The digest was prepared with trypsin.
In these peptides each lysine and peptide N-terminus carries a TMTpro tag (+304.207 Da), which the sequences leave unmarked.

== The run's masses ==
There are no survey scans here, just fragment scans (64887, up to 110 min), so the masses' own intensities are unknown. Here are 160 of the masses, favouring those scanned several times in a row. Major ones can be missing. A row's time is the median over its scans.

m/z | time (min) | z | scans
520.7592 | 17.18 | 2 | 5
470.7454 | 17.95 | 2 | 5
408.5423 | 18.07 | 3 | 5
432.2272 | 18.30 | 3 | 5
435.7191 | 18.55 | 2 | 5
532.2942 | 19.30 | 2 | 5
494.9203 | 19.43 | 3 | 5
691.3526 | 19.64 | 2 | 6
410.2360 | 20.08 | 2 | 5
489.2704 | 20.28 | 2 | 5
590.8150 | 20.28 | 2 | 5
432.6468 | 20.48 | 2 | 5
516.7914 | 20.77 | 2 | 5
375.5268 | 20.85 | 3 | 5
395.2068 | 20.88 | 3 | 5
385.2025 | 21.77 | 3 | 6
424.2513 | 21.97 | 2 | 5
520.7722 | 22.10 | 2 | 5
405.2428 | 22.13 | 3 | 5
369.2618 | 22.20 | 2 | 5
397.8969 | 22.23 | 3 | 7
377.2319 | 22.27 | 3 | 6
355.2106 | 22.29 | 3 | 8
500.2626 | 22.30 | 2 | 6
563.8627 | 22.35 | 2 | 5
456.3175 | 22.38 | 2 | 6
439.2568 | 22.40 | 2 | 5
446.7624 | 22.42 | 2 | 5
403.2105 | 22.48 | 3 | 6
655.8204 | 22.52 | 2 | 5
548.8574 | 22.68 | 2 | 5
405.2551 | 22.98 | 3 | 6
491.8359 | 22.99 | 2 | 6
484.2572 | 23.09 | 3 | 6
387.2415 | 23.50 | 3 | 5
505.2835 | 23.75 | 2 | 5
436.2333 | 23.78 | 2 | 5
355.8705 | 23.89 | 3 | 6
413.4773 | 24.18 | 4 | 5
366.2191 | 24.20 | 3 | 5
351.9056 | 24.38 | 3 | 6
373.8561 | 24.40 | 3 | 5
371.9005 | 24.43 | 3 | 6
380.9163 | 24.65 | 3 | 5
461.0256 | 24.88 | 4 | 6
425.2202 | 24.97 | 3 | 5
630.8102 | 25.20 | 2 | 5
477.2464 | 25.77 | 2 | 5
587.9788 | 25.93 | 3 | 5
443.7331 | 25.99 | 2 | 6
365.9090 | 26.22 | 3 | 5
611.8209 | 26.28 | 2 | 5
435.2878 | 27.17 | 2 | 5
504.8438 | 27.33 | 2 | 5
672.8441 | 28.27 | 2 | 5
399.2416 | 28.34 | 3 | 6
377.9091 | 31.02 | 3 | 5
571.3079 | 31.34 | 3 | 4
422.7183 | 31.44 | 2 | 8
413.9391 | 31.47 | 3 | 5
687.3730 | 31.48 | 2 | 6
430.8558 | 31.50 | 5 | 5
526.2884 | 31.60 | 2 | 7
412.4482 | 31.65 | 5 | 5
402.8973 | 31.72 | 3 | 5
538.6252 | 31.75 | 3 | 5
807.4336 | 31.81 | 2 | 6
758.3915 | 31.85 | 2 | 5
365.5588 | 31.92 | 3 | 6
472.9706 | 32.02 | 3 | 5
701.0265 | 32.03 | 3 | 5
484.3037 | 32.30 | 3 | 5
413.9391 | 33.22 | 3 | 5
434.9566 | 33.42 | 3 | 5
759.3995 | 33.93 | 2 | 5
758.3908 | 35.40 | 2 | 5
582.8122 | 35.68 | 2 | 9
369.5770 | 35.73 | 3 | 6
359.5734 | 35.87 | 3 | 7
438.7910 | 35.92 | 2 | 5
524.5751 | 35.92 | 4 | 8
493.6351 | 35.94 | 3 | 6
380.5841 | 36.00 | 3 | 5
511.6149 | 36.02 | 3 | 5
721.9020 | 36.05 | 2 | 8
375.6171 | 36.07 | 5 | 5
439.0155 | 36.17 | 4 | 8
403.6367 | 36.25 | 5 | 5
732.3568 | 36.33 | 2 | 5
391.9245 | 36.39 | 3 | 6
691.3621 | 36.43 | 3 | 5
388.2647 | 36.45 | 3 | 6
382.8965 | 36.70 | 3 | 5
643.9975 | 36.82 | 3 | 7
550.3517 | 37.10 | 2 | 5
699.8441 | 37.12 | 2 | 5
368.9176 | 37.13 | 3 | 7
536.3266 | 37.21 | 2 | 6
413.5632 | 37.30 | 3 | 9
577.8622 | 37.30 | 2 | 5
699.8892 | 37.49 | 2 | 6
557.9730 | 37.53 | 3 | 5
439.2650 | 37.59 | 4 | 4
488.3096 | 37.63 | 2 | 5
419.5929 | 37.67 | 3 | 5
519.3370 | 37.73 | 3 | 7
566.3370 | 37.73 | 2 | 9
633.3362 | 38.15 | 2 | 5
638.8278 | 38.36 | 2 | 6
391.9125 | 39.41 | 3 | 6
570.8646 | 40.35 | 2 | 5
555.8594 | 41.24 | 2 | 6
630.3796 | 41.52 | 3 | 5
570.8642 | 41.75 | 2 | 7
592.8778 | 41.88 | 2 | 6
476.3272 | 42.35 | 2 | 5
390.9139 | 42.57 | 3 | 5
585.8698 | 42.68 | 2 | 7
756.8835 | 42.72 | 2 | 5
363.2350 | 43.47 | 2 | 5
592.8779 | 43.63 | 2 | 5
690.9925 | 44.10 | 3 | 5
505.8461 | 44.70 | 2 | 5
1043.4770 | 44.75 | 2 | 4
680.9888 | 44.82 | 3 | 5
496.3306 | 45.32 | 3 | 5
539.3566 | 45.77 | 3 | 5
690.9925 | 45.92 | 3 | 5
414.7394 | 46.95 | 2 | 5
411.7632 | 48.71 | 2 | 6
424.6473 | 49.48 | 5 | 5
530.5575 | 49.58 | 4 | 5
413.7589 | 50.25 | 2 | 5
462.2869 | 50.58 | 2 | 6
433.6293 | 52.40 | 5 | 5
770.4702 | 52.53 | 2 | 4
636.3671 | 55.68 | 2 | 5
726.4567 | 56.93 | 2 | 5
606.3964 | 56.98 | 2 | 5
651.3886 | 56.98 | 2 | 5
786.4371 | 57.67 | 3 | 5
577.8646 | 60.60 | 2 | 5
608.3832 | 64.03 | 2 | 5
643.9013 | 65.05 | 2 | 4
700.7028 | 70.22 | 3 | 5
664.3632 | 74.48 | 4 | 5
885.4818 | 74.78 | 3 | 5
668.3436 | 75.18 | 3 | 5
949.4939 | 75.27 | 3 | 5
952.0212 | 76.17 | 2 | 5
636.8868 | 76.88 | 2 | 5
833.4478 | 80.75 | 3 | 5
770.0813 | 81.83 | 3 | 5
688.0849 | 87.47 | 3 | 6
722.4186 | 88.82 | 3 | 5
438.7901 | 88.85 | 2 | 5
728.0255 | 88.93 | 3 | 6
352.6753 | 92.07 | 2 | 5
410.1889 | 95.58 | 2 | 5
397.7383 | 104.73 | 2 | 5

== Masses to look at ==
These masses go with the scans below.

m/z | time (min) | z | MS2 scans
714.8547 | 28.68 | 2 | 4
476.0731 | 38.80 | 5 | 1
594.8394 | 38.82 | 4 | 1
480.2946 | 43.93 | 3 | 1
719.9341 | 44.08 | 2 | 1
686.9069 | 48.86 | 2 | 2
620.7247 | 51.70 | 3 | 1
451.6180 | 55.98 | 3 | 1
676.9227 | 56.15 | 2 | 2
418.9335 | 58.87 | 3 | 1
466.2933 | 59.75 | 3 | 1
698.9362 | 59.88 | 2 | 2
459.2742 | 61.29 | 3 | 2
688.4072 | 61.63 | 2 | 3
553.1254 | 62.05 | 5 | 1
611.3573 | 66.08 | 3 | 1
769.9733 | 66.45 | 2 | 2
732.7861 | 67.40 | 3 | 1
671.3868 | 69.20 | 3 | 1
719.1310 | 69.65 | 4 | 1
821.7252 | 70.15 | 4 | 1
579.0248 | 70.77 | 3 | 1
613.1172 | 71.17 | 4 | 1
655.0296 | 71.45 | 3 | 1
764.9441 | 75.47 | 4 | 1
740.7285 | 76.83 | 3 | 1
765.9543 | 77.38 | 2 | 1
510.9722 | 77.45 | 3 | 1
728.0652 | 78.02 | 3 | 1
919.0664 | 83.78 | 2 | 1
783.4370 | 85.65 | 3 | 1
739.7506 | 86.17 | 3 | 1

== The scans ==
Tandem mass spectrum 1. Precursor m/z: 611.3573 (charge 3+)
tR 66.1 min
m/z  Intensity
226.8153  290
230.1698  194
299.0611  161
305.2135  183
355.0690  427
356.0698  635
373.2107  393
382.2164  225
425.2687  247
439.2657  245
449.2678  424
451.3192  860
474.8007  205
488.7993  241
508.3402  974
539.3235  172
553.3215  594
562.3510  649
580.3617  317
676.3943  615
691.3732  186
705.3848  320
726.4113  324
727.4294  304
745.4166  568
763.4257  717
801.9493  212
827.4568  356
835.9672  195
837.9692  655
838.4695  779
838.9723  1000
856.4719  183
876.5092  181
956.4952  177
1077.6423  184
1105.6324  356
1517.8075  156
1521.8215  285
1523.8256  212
Proposed peptides:
1) RVVSMVEFEK (0.99)
Peak identities:
451.3192 y1
580.3617 y2
727.4294 y3
856.4719 y4
439.2657 b5^2
488.7993 b6^2
1105.6324 b7
553.3215 b7^2
691.3732 b9^2
562.3510 y2-H2O
838.4695 y4-H2O
1077.6423 a7
305.2135 cleaved tag

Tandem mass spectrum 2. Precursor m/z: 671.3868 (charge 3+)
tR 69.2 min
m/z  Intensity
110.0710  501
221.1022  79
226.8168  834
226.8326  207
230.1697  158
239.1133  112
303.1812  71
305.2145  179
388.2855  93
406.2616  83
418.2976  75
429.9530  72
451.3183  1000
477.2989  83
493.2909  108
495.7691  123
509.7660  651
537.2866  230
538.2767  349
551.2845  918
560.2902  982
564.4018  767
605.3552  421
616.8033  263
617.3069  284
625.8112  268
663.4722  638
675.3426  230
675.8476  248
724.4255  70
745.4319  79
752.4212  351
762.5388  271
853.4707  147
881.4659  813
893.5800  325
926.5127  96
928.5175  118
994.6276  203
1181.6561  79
Proposed peptides:
1) TAQFEHTMVVLK (0.99)
Peak identities:
451.3183 y1
564.4018 y2
663.4722 y3
762.5388 y4
893.5800 y5
994.6276 y6
406.2616 b1
477.2989 b2
605.3552 b3
752.4212 b4
881.4659 b5
509.7660 b6^2
560.2902 b7^2
625.8112 b8^2
675.3426 b9^2
551.2845 b7-H2O^2
616.8033 b8-H2O^2
724.4255 a4
853.4707 a5
221.1022 int HT-H2O
239.1133 int HT
110.0710 immonium H
305.2145 cleaved tag
617.3069 b8-H2O^2 isotope
675.8476 b9^2 isotope

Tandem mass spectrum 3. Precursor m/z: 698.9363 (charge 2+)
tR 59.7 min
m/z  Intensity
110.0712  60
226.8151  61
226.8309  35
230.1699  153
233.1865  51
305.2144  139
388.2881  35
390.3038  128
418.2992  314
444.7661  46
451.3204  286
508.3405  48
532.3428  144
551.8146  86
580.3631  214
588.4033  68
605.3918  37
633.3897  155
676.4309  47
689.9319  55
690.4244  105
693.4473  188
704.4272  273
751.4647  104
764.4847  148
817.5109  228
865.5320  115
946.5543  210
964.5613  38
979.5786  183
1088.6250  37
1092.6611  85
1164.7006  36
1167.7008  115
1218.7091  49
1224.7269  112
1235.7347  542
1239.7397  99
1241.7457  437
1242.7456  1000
Proposed peptides:
1) LNTALEK (0.99)
Peak identities:
451.3204 y1
580.3631 y2
693.4473 y3
764.4847 y4
865.5320 y5
979.5786 y6
418.2992 b1
532.3428 b2
633.3897 b3
704.4272 b4
817.5109 b5
946.5543 b6
390.3038 a1
605.3918 a3
676.4309 a4
689.9319 p-H2O^2
690.4244 p-NH3^2
305.2144 cleaved tag

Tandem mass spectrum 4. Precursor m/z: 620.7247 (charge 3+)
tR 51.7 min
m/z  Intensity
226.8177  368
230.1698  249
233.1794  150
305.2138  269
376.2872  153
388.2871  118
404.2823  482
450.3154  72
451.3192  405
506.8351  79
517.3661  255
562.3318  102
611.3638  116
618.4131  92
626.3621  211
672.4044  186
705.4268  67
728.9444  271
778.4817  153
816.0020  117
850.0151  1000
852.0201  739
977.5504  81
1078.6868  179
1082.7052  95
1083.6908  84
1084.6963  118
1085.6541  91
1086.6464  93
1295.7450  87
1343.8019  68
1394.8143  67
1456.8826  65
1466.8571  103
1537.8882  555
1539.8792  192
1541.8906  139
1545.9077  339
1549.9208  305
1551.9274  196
Proposed peptides:
1) VLTTEEKK (0.99)
Peak identities:
451.3192 y1
506.8351 y3^2
1343.8019 y6
672.4044 y6^2
1456.8826 y7
728.9444 y7^2
404.2823 b1
517.3661 b2
618.4131 b3
977.5504 b6
705.4268 b7^2
376.2872 a1
305.2138 cleaved tag

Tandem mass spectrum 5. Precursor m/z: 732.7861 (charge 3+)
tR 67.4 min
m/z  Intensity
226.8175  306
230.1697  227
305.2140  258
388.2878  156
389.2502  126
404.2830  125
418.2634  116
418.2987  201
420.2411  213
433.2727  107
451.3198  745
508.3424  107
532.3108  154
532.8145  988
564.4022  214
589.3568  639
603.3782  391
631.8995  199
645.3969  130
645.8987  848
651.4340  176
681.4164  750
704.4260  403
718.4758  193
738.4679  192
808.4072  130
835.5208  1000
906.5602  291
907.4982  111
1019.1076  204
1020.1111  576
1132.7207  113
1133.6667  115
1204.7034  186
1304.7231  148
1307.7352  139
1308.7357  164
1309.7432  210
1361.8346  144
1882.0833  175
Proposed peptides:
1) DKPDLLAPSSIK (0.99)
Peak identities:
451.3198 y1
564.4022 y2
651.4340 y3
738.4679 y4
835.5208 y5
418.2634 y5^2
906.5602 y6
1132.7207 y8
420.2411 b1
532.8145 b4^2
589.3568 b5^2
645.8987 b6^2
1361.8346 b7
681.4164 b7^2
305.2140 cleaved tag

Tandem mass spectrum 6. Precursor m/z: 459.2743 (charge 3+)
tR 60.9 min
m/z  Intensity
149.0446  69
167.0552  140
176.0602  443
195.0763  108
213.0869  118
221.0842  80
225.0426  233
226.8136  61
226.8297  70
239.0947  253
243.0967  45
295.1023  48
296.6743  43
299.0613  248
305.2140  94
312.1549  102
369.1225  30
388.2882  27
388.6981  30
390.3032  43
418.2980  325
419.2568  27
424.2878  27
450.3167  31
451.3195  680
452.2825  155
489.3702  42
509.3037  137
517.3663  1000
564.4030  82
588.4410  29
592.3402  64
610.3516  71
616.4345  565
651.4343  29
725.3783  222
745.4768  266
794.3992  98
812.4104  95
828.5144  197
Proposed peptides:
1) FGTDSLK (0.99)
Peak identities:
451.3195 y1
564.4030 y2
651.4343 y3
452.2825 b1
509.3037 b2
610.3516 b3
725.3783 b4
812.4104 b5
592.3402 b3-H2O
794.3992 b5-H2O
424.2878 a1
305.2140 cleaved tag

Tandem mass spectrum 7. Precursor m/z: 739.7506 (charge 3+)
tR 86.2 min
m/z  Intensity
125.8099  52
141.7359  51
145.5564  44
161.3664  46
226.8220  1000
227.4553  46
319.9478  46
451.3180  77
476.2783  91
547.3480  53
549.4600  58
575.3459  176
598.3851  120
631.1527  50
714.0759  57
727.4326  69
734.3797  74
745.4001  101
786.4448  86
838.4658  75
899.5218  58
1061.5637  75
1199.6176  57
Proposed peptides:
1) NGVPNLYLSDLEFK (0.99)
Peak identities:
451.3180 y1
598.3851 y2
727.4326 y3
476.2783 b2
575.3459 b3
786.4448 b5
899.5218 b6
547.3480 a3

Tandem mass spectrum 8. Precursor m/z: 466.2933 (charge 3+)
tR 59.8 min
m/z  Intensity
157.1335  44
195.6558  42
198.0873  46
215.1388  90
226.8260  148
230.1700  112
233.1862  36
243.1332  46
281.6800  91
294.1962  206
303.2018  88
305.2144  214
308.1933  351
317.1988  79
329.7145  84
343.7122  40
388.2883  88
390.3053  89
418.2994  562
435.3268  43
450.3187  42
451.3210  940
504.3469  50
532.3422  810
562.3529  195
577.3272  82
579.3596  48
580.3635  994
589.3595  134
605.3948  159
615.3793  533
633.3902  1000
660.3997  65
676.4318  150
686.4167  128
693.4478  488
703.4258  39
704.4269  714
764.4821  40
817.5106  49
Same neutral mass as scan 3, in a different charge state and at about the same time. The peaks in common include scan 3's b2, b3, b4, b5, y1, y2, y3 and y4.
Proposed peptides:
1) LNTALEK (0.99)
Peak identities:
451.3210 y1
580.3635 y2
693.4478 y3
764.4821 y4
418.2994 b1
532.3422 b2
633.3902 b3
704.4269 b4
817.5106 b5
562.3529 y2-H2O
281.6800 y2-H2O^2
615.3793 b3-H2O
686.4167 b4-H2O
390.3053 a1
504.3469 a2
605.3948 a3
676.4318 a4
215.1388 int LE-CO
243.1332 int LE
305.2144 cleaved tag

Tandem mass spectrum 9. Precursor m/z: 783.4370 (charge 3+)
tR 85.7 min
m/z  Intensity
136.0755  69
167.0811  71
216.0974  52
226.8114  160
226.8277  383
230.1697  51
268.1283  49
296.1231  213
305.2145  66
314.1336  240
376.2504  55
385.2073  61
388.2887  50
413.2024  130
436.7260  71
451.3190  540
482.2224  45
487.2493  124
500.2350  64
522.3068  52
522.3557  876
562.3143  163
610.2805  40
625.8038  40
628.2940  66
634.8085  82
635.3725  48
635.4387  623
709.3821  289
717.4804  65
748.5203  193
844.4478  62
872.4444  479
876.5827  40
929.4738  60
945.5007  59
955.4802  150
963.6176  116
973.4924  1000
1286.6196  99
Proposed peptides:
1) AGEFYTPSEVSQLLAK (0.99)
Peak identities:
451.3190 y1
522.3557 y2
635.4387 y3
748.5203 y4
876.5827 y5
963.6176 y6
376.2504 b1
562.3143 b3
709.3821 b4
872.4444 b5
973.4924 b6
1286.6196 b9
955.4802 b6-H2O
844.4478 a5
945.5007 a6
216.0974 int SQ
296.1231 int PSE-H2O
314.1336 int PSE
413.2024 int PSEV
500.2350 int PSEVS
628.2940 int PSEVSQ
136.0755 immonium Y
305.2145 cleaved tag

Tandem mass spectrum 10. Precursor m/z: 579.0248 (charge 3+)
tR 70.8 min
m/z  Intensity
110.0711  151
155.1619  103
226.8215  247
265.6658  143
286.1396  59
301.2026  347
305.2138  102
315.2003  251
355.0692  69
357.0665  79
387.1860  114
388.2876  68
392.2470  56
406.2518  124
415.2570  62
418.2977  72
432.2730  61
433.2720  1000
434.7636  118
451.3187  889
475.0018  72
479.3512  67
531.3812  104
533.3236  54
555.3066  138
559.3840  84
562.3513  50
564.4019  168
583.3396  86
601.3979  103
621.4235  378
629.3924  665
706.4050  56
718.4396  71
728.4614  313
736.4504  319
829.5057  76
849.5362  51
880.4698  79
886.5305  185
Proposed peptides:
1) QPVVTGLDGLK (0.99)
Peak identities:
451.3187 y1
564.4019 y2
621.4235 y3
736.4504 y4
849.5362 y5
433.2720 b1
629.3924 b3
728.4614 b4
829.5057 b5
886.5305 b6
718.4396 y4-H2O
601.3979 a3
286.1396 int GLD
387.1860 int TGLD
305.2138 cleaved tag

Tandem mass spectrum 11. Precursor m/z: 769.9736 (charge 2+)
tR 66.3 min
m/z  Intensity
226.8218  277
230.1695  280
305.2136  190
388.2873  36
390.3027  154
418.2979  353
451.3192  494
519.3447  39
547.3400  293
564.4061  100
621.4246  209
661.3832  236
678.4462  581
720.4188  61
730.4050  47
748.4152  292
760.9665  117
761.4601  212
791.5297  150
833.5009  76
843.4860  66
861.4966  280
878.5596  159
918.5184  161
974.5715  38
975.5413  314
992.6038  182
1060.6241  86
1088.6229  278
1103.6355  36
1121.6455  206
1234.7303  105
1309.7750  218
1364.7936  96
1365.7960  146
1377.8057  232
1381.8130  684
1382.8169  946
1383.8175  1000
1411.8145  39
Proposed peptides:
1) LENSLGGIK (0.99)
Peak identities:
451.3192 y1
564.4061 y2
621.4246 y3
678.4462 y4
791.5297 y5
878.5596 y6
992.6038 y7
1121.6455 y8
418.2979 b1
547.3400 b2
661.3832 b3
748.4152 b4
861.4966 b5
918.5184 b6
975.5413 b7
1088.6229 b8
1103.6355 y8-H2O
730.4050 b4-H2O
843.4860 b5-H2O
390.3027 a1
519.3447 a2
720.4188 a4
833.5009 a5
1060.6241 a8
760.9665 p-H2O^2
761.4601 p-NH3^2
305.2136 cleaved tag

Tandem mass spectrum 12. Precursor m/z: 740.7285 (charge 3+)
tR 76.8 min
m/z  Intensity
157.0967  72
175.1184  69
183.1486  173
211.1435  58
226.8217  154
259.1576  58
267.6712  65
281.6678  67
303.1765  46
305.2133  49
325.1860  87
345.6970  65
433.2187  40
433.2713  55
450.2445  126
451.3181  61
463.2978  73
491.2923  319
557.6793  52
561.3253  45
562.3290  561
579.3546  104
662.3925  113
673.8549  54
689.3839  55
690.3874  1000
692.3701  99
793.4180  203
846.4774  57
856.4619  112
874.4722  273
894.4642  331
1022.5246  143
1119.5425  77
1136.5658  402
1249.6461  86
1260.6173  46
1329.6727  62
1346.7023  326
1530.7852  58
Proposed peptides:
1) WAQPSPINQTTEIFQR (0.99)
Peak identities:
175.1184 y1
303.1765 y2
450.2445 y3
692.3701 y5
793.4180 y6
894.4642 y7
1022.5246 y8
1136.5658 y9
1249.6461 y10
1346.7023 y11
673.8549 y11^2
1530.7852 y13
491.2923 b1
562.3290 b2
690.3874 b3
874.4722 b5
433.2187 y3-NH3
1119.5425 y9-NH3
1329.6727 y11-NH3
856.4619 b5-H2O
463.2978 a1
662.3925 a3
846.4774 a5
183.1486 int PI-CO
211.1435 int PI
325.1860 int PIN
305.2133 cleaved tag

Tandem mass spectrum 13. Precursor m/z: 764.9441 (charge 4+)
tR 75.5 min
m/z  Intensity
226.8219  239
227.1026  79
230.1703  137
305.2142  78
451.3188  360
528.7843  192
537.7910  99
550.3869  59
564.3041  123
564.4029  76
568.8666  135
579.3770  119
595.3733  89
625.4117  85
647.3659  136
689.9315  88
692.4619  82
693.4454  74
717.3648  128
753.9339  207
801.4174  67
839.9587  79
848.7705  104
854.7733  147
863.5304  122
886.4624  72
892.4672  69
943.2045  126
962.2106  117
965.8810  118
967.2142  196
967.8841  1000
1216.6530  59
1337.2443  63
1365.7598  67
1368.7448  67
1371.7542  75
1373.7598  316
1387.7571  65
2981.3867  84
Proposed peptides:
1) GSALKALEGDTSEIGRPAIMK (0.90)
Peak identities:
451.3188 y1
863.5304 y5
595.3733 y8^2
753.9339 y11^2
839.9587 y13^2
568.8666 b6^2
625.4117 b7^2
689.9315 b8^2
305.2142 cleaved tag

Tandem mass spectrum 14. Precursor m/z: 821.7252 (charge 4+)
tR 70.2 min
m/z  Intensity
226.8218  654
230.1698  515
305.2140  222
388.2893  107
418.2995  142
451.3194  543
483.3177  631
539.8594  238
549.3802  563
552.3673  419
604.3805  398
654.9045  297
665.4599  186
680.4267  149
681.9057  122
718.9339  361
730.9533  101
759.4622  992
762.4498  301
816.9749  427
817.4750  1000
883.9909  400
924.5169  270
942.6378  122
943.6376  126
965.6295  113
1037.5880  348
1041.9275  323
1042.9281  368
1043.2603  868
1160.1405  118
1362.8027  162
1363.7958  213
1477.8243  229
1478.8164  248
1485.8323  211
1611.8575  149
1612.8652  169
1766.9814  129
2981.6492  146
Proposed peptides:
1) LKDLETQSQDGTFDKLTK (0.99)
Peak identities:
451.3194 y1
552.3673 y2
549.3802 y4^2
680.4267 y6^2
730.9533 y7^2
759.4622 y8^2
816.9749 y9^2
924.5169 y11^2
1160.1405 y15^2
418.2995 b1
965.6295 b3
483.3177 b3^2
539.8594 b4^2
604.3805 b5^2
654.9045 b6^2
718.9339 b7^2
762.4498 b8^2
1766.9814 b10
883.9909 b10^2
817.4750 p-NH3^4
305.2140 cleaved tag

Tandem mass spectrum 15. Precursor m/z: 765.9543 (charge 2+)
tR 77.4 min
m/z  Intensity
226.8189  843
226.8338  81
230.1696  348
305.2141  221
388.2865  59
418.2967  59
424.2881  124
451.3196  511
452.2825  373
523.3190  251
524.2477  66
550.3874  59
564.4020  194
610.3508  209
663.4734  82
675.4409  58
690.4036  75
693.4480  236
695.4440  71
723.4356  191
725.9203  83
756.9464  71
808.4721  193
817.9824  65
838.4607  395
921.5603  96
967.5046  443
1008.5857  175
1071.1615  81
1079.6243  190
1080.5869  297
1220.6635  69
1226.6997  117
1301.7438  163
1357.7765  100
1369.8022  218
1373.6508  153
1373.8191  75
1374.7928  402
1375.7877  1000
Proposed peptides:
1) FASLDELK (0.99)
Peak identities:
451.3196 y1
564.4020 y2
693.4480 y3
808.4721 y4
921.5603 y5
1008.5857 y6
1079.6243 y7
452.2825 b1
523.3190 b2
610.3508 b3
723.4356 b4
838.4607 b5
967.5046 b6
1080.5869 b7
675.4409 y3-H2O
424.2881 a1
695.4440 a4
756.9464 p-H2O^2
305.2141 cleaved tag

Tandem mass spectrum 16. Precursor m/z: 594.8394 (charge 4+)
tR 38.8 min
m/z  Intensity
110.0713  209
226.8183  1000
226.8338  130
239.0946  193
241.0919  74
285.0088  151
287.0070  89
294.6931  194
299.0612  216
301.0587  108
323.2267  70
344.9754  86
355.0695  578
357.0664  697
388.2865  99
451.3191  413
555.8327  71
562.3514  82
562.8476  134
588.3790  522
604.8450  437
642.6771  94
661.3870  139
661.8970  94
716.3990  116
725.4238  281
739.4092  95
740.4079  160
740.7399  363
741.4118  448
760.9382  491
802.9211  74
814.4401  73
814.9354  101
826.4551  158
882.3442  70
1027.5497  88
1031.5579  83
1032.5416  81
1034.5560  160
Proposed peptides:
1) NKQNDLQAMHHK (0.99)
Peak identities:
451.3191 y1
588.3790 y2
294.6931 y2^2
604.8450 b5^2
661.3870 b6^2
760.9382 b8^2
826.4551 b9^2
642.6771 b11^3
110.0713 immonium H

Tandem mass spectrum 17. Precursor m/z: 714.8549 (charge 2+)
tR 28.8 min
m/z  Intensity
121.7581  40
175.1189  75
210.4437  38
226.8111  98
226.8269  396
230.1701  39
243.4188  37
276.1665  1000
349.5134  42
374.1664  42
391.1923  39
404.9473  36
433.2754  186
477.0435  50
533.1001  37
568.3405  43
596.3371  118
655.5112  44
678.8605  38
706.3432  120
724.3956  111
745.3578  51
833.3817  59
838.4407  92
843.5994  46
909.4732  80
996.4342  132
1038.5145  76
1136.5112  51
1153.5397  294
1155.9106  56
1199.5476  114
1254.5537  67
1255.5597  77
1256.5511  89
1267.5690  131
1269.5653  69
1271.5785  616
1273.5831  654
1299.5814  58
Proposed peptides:
1) QYQNAEDTR (0.99)
Peak identities:
175.1189 y1
276.1665 y2
391.1923 y3
833.3817 y7
996.4342 y8
433.2754 b1
596.3371 b2
724.3956 b3
838.4407 b4
909.4732 b5
1038.5145 b6
1153.5397 b7
374.1664 y3-NH3
1136.5112 b7-NH3
568.3405 a2
706.3432 p-NH3^2

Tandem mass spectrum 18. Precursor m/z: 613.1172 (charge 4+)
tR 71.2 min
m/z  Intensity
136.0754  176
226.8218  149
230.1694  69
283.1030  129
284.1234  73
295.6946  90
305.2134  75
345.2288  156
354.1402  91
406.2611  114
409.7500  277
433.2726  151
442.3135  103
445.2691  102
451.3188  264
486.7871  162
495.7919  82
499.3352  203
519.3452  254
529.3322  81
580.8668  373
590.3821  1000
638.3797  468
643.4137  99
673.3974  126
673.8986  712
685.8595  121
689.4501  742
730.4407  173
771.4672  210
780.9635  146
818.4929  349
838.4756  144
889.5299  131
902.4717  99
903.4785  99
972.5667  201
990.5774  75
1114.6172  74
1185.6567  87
Proposed peptides:
1) TIAVEATLADYNKK (0.99)
Peak identities:
451.3188 y1
442.3135 y2^2
499.3352 y3^2
580.8668 y4^2
638.3797 y5^2
673.8986 y6^2
730.4407 y7^2
780.9635 y8^2
406.2611 b1
519.3452 b2
590.3821 b3
689.4501 b4
818.4929 b5
889.5299 b6
990.5774 b7
972.5667 b7-H2O
136.0754 immonium Y
305.2134 cleaved tag

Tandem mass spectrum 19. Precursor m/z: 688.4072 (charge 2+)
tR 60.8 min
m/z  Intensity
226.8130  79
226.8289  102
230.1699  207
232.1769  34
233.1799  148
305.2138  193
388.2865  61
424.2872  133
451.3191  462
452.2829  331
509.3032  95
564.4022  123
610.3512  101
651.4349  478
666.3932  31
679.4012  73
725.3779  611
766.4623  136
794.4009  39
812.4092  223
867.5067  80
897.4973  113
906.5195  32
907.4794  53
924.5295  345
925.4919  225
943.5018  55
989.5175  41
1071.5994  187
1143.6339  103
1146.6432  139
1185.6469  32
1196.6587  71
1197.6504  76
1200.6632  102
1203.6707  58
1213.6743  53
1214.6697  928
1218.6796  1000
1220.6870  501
The same neutral mass as scan 6, at another charge and at about the same time. The peaks in common include that scan's b1, b2, b3, b4, b5, y1, y2 and y3.
Proposed peptides:
1) FGTDSLK (0.99)
Peak identities:
451.3191 y1
564.4022 y2
651.4349 y3
766.4623 y4
867.5067 y5
924.5295 y6
452.2829 b1
509.3032 b2
610.3512 b3
725.3779 b4
812.4092 b5
925.4919 b6
906.5195 y6-H2O
794.4009 b5-H2O
907.4794 b6-H2O
424.2872 a1
897.4973 a6
679.4012 p-H2O^2
305.2138 cleaved tag

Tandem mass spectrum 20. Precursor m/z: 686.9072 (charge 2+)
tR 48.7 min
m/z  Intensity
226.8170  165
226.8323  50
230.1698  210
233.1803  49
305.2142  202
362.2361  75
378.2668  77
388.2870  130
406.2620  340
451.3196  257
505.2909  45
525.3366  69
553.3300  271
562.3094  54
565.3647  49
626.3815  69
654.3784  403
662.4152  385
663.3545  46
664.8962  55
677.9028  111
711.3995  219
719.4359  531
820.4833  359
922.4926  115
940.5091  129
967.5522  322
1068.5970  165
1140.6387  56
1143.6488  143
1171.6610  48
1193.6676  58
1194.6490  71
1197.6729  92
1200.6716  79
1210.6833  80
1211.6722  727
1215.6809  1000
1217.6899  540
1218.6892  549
Proposed peptides:
1) TFTGPNK (0.99)
Peak identities:
451.3196 y1
565.3647 y2
662.4152 y3
719.4359 y4
820.4833 y5
967.5522 y6
406.2620 b1
553.3300 b2
654.3784 b3
711.3995 b4
922.4926 b6
378.2668 a1
525.3366 a2
626.3815 a3
677.9028 p-H2O^2
305.2142 cleaved tag

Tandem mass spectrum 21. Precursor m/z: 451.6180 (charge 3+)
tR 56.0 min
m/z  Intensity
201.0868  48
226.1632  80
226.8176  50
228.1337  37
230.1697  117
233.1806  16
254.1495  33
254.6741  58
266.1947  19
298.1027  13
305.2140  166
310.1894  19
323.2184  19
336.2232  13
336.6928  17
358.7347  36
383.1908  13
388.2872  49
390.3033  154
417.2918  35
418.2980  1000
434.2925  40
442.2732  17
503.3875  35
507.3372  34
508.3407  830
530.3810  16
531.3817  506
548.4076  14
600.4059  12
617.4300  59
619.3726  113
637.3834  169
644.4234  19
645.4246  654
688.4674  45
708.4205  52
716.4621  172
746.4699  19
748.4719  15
Proposed peptides:
1) LINAEGK (0.75)
2) IINAEGK (0.25)
Leucine and isoleucine cannot be told apart here.
Peak identities (first sequence):
226.1632 y1^2
508.3407 y2
254.6741 y2^2
637.3834 y3
708.4205 y4
418.2980 b1
531.3817 b2
645.4246 b3
716.4621 b4
434.2925 y1-NH3
619.3726 y3-H2O
310.1894 y3-H2O^2
390.3033 a1
503.3875 a2
617.4300 a3
688.4674 a4
201.0868 int AE
228.1337 int IN
305.2140 cleaved tag

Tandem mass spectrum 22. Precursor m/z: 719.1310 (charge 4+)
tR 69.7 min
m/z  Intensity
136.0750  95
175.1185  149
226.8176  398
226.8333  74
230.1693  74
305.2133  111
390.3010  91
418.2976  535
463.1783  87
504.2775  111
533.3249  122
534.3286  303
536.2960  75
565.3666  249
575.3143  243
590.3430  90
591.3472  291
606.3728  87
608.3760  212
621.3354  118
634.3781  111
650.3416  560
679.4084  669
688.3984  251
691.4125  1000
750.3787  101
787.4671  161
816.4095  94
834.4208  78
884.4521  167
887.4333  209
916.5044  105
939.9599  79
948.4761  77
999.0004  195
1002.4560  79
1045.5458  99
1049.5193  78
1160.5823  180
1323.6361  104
Proposed peptides:
1) IFNPTTQGEKFDHEGEFIR (0.99)
Peak identities:
175.1185 y1
621.3354 y5
750.3787 y6
887.4333 y7
1002.4560 y8
884.4521 y12^2
948.4761 y13^2
999.0004 y14^2
1049.5193 y15^2
418.2976 b1
565.3666 b2
679.4084 b3
939.9599 y13-NH3^2
390.3010 a1
463.1783 int EGEF
305.2133 cleaved tag
Probable second peptide in the scan: SSGNPSYDEEVLATIDR (3+), giving y4 504.2775, b3 536.2960, y5 575.3143, b4 650.3416, y6 688.3984, y7 787.4671, b6 834.4208, y8 916.5044, y9 1045.5458, y10 1160.5823, y11 1323.6361

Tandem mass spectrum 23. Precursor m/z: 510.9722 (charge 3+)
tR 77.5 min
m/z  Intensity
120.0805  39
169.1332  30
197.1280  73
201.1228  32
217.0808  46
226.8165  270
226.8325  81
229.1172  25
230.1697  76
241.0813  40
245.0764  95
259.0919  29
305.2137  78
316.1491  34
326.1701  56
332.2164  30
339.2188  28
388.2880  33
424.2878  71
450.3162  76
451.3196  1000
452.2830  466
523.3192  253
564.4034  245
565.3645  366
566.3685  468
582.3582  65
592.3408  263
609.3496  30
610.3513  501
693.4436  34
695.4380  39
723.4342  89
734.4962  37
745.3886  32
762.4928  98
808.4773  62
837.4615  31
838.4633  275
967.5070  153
The same neutral mass as scan 15, in a different charge state and at about the same time. Recurring here: that scan's b3, b4, b5, b6, y1, y2, y3 and y4.
Proposed peptides:
1) FASLDELK (0.99)
Peak identities:
451.3196 y1
564.4034 y2
693.4436 y3
808.4773 y4
452.2830 b1
523.3192 b2
610.3513 b3
723.4342 b4
838.4633 b5
967.5070 b6
592.3408 b3-H2O
424.2878 a1
582.3582 a3
695.4380 a4
201.1228 int SL
217.0808 int DE-CO
229.1172 int LD
245.0764 int DE
316.1491 int SLD
120.0805 immonium F
305.2137 cleaved tag

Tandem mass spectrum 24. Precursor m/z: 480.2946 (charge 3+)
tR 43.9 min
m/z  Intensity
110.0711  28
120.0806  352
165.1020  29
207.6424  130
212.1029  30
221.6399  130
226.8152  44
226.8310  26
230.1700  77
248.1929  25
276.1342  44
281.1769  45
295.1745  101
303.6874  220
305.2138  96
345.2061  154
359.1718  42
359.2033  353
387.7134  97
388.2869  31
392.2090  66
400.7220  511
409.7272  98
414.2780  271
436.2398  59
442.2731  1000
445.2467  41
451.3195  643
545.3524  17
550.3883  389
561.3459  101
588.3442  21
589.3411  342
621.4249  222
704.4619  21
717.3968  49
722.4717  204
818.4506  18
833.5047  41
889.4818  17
Proposed peptides:
1) HFQTAVK (0.99)
Peak identities:
451.3195 y1
550.3883 y2
621.4249 y3
722.4717 y4
442.2731 b1
221.6399 b1^2
589.3411 b2
295.1745 b2^2
717.3968 b3
359.2033 b3^2
818.4506 b4
409.7272 b4^2
889.4818 b5
445.2467 b5^2
704.4619 y4-H2O
833.5047 y5-NH3
400.7220 b4-H2O^2
436.2398 b5-H2O^2
414.2780 a1
561.3459 a2
276.1342 int FQ
110.0711 immonium H
120.0806 immonium F
305.2138 cleaved tag

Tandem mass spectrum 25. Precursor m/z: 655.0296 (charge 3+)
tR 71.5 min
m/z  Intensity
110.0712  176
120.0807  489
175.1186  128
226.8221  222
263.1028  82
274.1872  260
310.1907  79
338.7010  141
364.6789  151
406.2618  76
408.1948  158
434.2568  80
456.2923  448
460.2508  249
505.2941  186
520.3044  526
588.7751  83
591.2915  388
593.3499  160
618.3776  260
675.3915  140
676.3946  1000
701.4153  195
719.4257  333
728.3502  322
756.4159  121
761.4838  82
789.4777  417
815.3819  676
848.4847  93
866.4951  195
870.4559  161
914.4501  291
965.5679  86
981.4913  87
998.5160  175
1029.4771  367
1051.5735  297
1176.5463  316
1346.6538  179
Proposed peptides:
1) EALTFVQNYHPALR (0.99)
Peak identities:
175.1186 y1
456.2923 y4
593.3499 y5
756.4159 y6
870.4559 y7
998.5160 y8
434.2568 b1
505.2941 b2
618.3776 b3
719.4257 b4
866.4951 b5
965.5679 b6
981.4913 y8-NH3
701.4153 b4-H2O
848.4847 b5-H2O
406.2618 a1
110.0712 immonium H
120.0807 immonium F
Probable second peptide in the scan: TNVGLFDVSHMGEVR (3+), giving y2 274.1872, y4 460.2508, b2 520.3044, y5 591.2915, b4 676.3946, y6 728.3502, b5 789.4777, y7 815.3819, y8 914.4501, y9 1029.4771, b7 1051.5735, y10 1176.5463, y12 1346.6538

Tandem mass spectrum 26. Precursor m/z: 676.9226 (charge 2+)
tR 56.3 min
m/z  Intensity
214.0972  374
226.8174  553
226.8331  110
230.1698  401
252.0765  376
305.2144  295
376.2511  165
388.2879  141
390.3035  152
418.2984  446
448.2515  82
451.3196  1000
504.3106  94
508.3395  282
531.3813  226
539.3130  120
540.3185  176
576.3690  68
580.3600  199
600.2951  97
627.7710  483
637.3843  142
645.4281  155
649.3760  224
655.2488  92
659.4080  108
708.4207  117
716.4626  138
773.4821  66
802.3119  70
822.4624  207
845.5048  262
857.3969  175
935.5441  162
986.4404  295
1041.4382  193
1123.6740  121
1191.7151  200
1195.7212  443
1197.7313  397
Proposed peptides:
1) LINAEGK (0.75)
2) IINAEGK (0.25)
Leucine and isoleucine cannot be told apart here.
Peak identities (first sequence):
451.3196 y1
508.3395 y2
637.3843 y3
708.4207 y4
822.4624 y5
935.5441 y6
418.2984 b1
531.3813 b2
645.4281 b3
716.4626 b4
845.5048 b5
390.3035 a1
305.2144 cleaved tag

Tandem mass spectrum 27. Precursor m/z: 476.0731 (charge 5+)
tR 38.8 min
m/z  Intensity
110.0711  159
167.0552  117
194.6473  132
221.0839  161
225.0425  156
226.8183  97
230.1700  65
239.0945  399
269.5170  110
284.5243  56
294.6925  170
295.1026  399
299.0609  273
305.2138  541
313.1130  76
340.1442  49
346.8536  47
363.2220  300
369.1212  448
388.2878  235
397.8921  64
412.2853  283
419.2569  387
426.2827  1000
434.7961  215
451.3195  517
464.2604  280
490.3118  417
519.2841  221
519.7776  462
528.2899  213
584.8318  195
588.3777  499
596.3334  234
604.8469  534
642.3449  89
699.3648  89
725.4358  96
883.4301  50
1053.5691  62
Same neutral mass as scan 16, in a different charge state and at about the same time. The peaks in common include scan 16's b5^2, y1, y2 and y2^2.
Proposed peptides:
1) NKQNDLQAMHHK (0.99)
Peak identities:
451.3195 y1
588.3777 y2
294.6925 y2^2
725.4358 y3
363.2220 y3^2
464.2604 y5^2
528.2899 y6^2
584.8318 y7^2
642.3449 y8^2
699.3648 y9^2
419.2569 b1
426.2827 b2^2
490.3118 b3^2
604.8469 b5^2
519.7776 y6-NH3^2
596.3334 b5-NH3^2
340.1442 int AMH
110.0711 immonium H
305.2138 cleaved tag

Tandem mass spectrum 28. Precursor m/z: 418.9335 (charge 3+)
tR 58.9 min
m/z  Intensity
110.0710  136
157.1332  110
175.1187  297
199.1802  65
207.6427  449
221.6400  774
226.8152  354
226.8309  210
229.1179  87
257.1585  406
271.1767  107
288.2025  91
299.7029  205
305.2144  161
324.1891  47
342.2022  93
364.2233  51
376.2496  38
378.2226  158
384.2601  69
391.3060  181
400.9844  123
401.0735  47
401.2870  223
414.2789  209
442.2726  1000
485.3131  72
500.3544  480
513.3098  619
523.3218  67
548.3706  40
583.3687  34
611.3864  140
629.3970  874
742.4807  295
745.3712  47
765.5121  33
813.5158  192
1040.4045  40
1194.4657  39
Proposed peptides:
1) HAIEVLIR (0.99)
Peak identities:
175.1187 y1
288.2025 y2
401.2870 y3
500.3544 y4
629.3970 y5
742.4807 y6
813.5158 y7
442.2726 b1
221.6400 b1^2
513.3098 b2
257.1585 b2^2
378.2226 b4^2
271.1767 y2-NH3
384.2601 y3-NH3
611.3864 y5-H2O
414.2789 a1
485.3131 a2
229.1179 int EV
324.1891 int IEV-H2O
342.2022 int IEV
110.0710 immonium H
305.2144 cleaved tag

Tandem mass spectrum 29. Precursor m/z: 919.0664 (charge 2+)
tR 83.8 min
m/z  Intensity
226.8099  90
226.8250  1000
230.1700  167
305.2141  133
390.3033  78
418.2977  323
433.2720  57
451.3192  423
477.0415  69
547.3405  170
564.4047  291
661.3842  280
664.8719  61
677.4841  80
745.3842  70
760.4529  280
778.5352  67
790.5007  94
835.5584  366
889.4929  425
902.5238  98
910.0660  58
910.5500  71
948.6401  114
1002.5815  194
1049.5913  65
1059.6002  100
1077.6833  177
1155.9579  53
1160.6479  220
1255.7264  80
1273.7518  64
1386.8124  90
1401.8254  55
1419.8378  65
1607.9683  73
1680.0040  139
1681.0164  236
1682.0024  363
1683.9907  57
Proposed peptides:
1) LENVEIGTILK (0.99)
Peak identities:
451.3192 y1
564.4047 y2
677.4841 y3
778.5352 y4
835.5584 y5
948.6401 y6
1077.6833 y7
1419.8378 y10
418.2977 b1
547.3405 b2
661.3842 b3
760.4529 b4
889.4929 b5
1002.5815 b6
1059.6002 b7
1160.6479 b8
1386.8124 b10
1401.8254 y10-H2O
1255.7264 b9-H2O
390.3033 a1
910.0660 p-H2O^2
910.5500 p-NH3^2
305.2141 cleaved tag

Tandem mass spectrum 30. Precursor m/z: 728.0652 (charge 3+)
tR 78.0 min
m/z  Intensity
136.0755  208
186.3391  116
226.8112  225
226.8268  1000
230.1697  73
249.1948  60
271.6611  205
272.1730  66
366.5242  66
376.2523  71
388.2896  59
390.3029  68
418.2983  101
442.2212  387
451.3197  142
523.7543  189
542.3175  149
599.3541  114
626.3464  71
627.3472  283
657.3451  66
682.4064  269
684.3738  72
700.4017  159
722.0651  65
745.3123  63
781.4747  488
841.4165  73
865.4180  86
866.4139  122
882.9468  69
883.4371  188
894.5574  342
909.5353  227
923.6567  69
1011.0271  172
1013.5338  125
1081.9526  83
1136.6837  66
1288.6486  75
Proposed peptides:
1) LTYVLIEYPEDGGRPR (0.99)
Peak identities:
272.1730 y2
542.3175 y5
271.6611 y5^2
657.3451 y6
883.4371 y8
442.2212 y8^2
523.7543 y9^2
1288.6486 y11
882.9468 y15^2
418.2983 b1
682.4064 b3
781.4747 b4
894.5574 b5
1136.6837 b7
865.4180 y8-H2O
866.4139 y8-NH3
390.3029 a1
722.0651 p-H2O^3
136.0755 immonium Y

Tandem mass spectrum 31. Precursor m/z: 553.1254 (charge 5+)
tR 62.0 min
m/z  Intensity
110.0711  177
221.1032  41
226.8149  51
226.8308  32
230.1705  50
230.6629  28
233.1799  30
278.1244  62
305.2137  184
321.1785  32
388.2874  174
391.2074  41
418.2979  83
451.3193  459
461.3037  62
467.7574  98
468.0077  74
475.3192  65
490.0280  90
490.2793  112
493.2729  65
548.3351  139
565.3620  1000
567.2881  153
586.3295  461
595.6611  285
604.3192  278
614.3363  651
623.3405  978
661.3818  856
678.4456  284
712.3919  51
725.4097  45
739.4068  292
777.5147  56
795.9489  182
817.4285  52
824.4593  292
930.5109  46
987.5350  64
Proposed peptides:
1) LGADPTRPDIHLGHTVVINK (0.60)
2) LGADPTRPDIHIGHTVVLNK (0.35)
Leucine and isoleucine cannot be told apart here.
Peak identities (first sequence):
451.3193 y1
565.3620 y2
678.4456 y3
777.5147 y4
418.2979 b1
475.3192 b2
661.3818 b4
614.3363 b9^2
739.4068 b11^2
493.2729 b11^3
795.9489 b12^2
824.4593 b13^2
595.6611 b14^3
548.3351 y2-NH3
567.2881 int PTRPD
110.0711 immonium H
305.2137 cleaved tag

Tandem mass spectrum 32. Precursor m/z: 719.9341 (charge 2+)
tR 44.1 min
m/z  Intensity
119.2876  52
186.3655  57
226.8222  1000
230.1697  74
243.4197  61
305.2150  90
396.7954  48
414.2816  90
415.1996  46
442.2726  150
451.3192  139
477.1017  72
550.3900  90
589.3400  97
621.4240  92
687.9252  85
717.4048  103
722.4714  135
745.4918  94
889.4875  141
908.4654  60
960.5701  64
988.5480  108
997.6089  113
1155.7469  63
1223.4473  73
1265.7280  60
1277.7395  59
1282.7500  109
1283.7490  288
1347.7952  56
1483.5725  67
Same neutral mass as scan 24, at another charge and at about the same time. Shared peaks include scan 24's b1, b2, b3, b5, y1, y2, y3 and y4.
Proposed peptides:
1) HFQTAVK (0.99)
Peak identities:
451.3192 y1
550.3900 y2
621.4240 y3
722.4714 y4
997.6089 y6
442.2726 b1
589.3400 b2
717.4048 b3
889.4875 b5
988.5480 b6
414.2816 a1
305.2150 cleaved tag

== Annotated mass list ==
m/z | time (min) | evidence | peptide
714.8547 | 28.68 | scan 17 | QYQNAEDTR
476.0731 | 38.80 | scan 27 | NKQNDLQAMHHK
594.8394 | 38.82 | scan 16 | NKQNDLQAMHHK
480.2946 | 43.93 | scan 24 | HFQTAVK
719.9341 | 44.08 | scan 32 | HFQTAVK
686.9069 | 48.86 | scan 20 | TFTGPNK
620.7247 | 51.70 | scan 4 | VLTTEEKK
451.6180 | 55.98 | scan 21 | LINAEGK (I or L uncertain)
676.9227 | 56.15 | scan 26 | LINAEGK (I or L uncertain)
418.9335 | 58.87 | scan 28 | HAIEVLIR
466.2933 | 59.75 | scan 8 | LNTALEK
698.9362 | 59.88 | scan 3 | LNTALEK
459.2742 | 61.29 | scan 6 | FGTDSLK
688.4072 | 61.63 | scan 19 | FGTDSLK
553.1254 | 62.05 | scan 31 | LGADPTRPDIHLGHTVVINK (I or L uncertain)
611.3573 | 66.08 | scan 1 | RVVSMVEFEK
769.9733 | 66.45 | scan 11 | LENSLGGIK
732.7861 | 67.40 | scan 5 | DKPDLLAPSSIK
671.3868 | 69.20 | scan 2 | TAQFEHTMVVLK
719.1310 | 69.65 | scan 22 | IFNPTTQGEKFDHEGEFIR
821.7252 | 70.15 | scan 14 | LKDLETQSQDGTFDKLTK
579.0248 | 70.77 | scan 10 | QPVVTGLDGLK
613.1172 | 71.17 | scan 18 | TIAVEATLADYNKK
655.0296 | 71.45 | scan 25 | EALTFVQNYHPALR
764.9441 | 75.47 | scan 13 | GSALKALEGDTSEIGRPAIMK
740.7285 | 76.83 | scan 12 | WAQPSPINQTTEIFQR
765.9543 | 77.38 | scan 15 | FASLDELK
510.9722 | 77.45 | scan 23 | FASLDELK
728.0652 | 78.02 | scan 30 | LTYVLIEYPEDGGRPR
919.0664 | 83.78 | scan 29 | LENVEIGTILK
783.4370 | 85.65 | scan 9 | AGEFYTPSEVSQLLAK
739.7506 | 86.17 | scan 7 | NGVPNLYLSDLEFK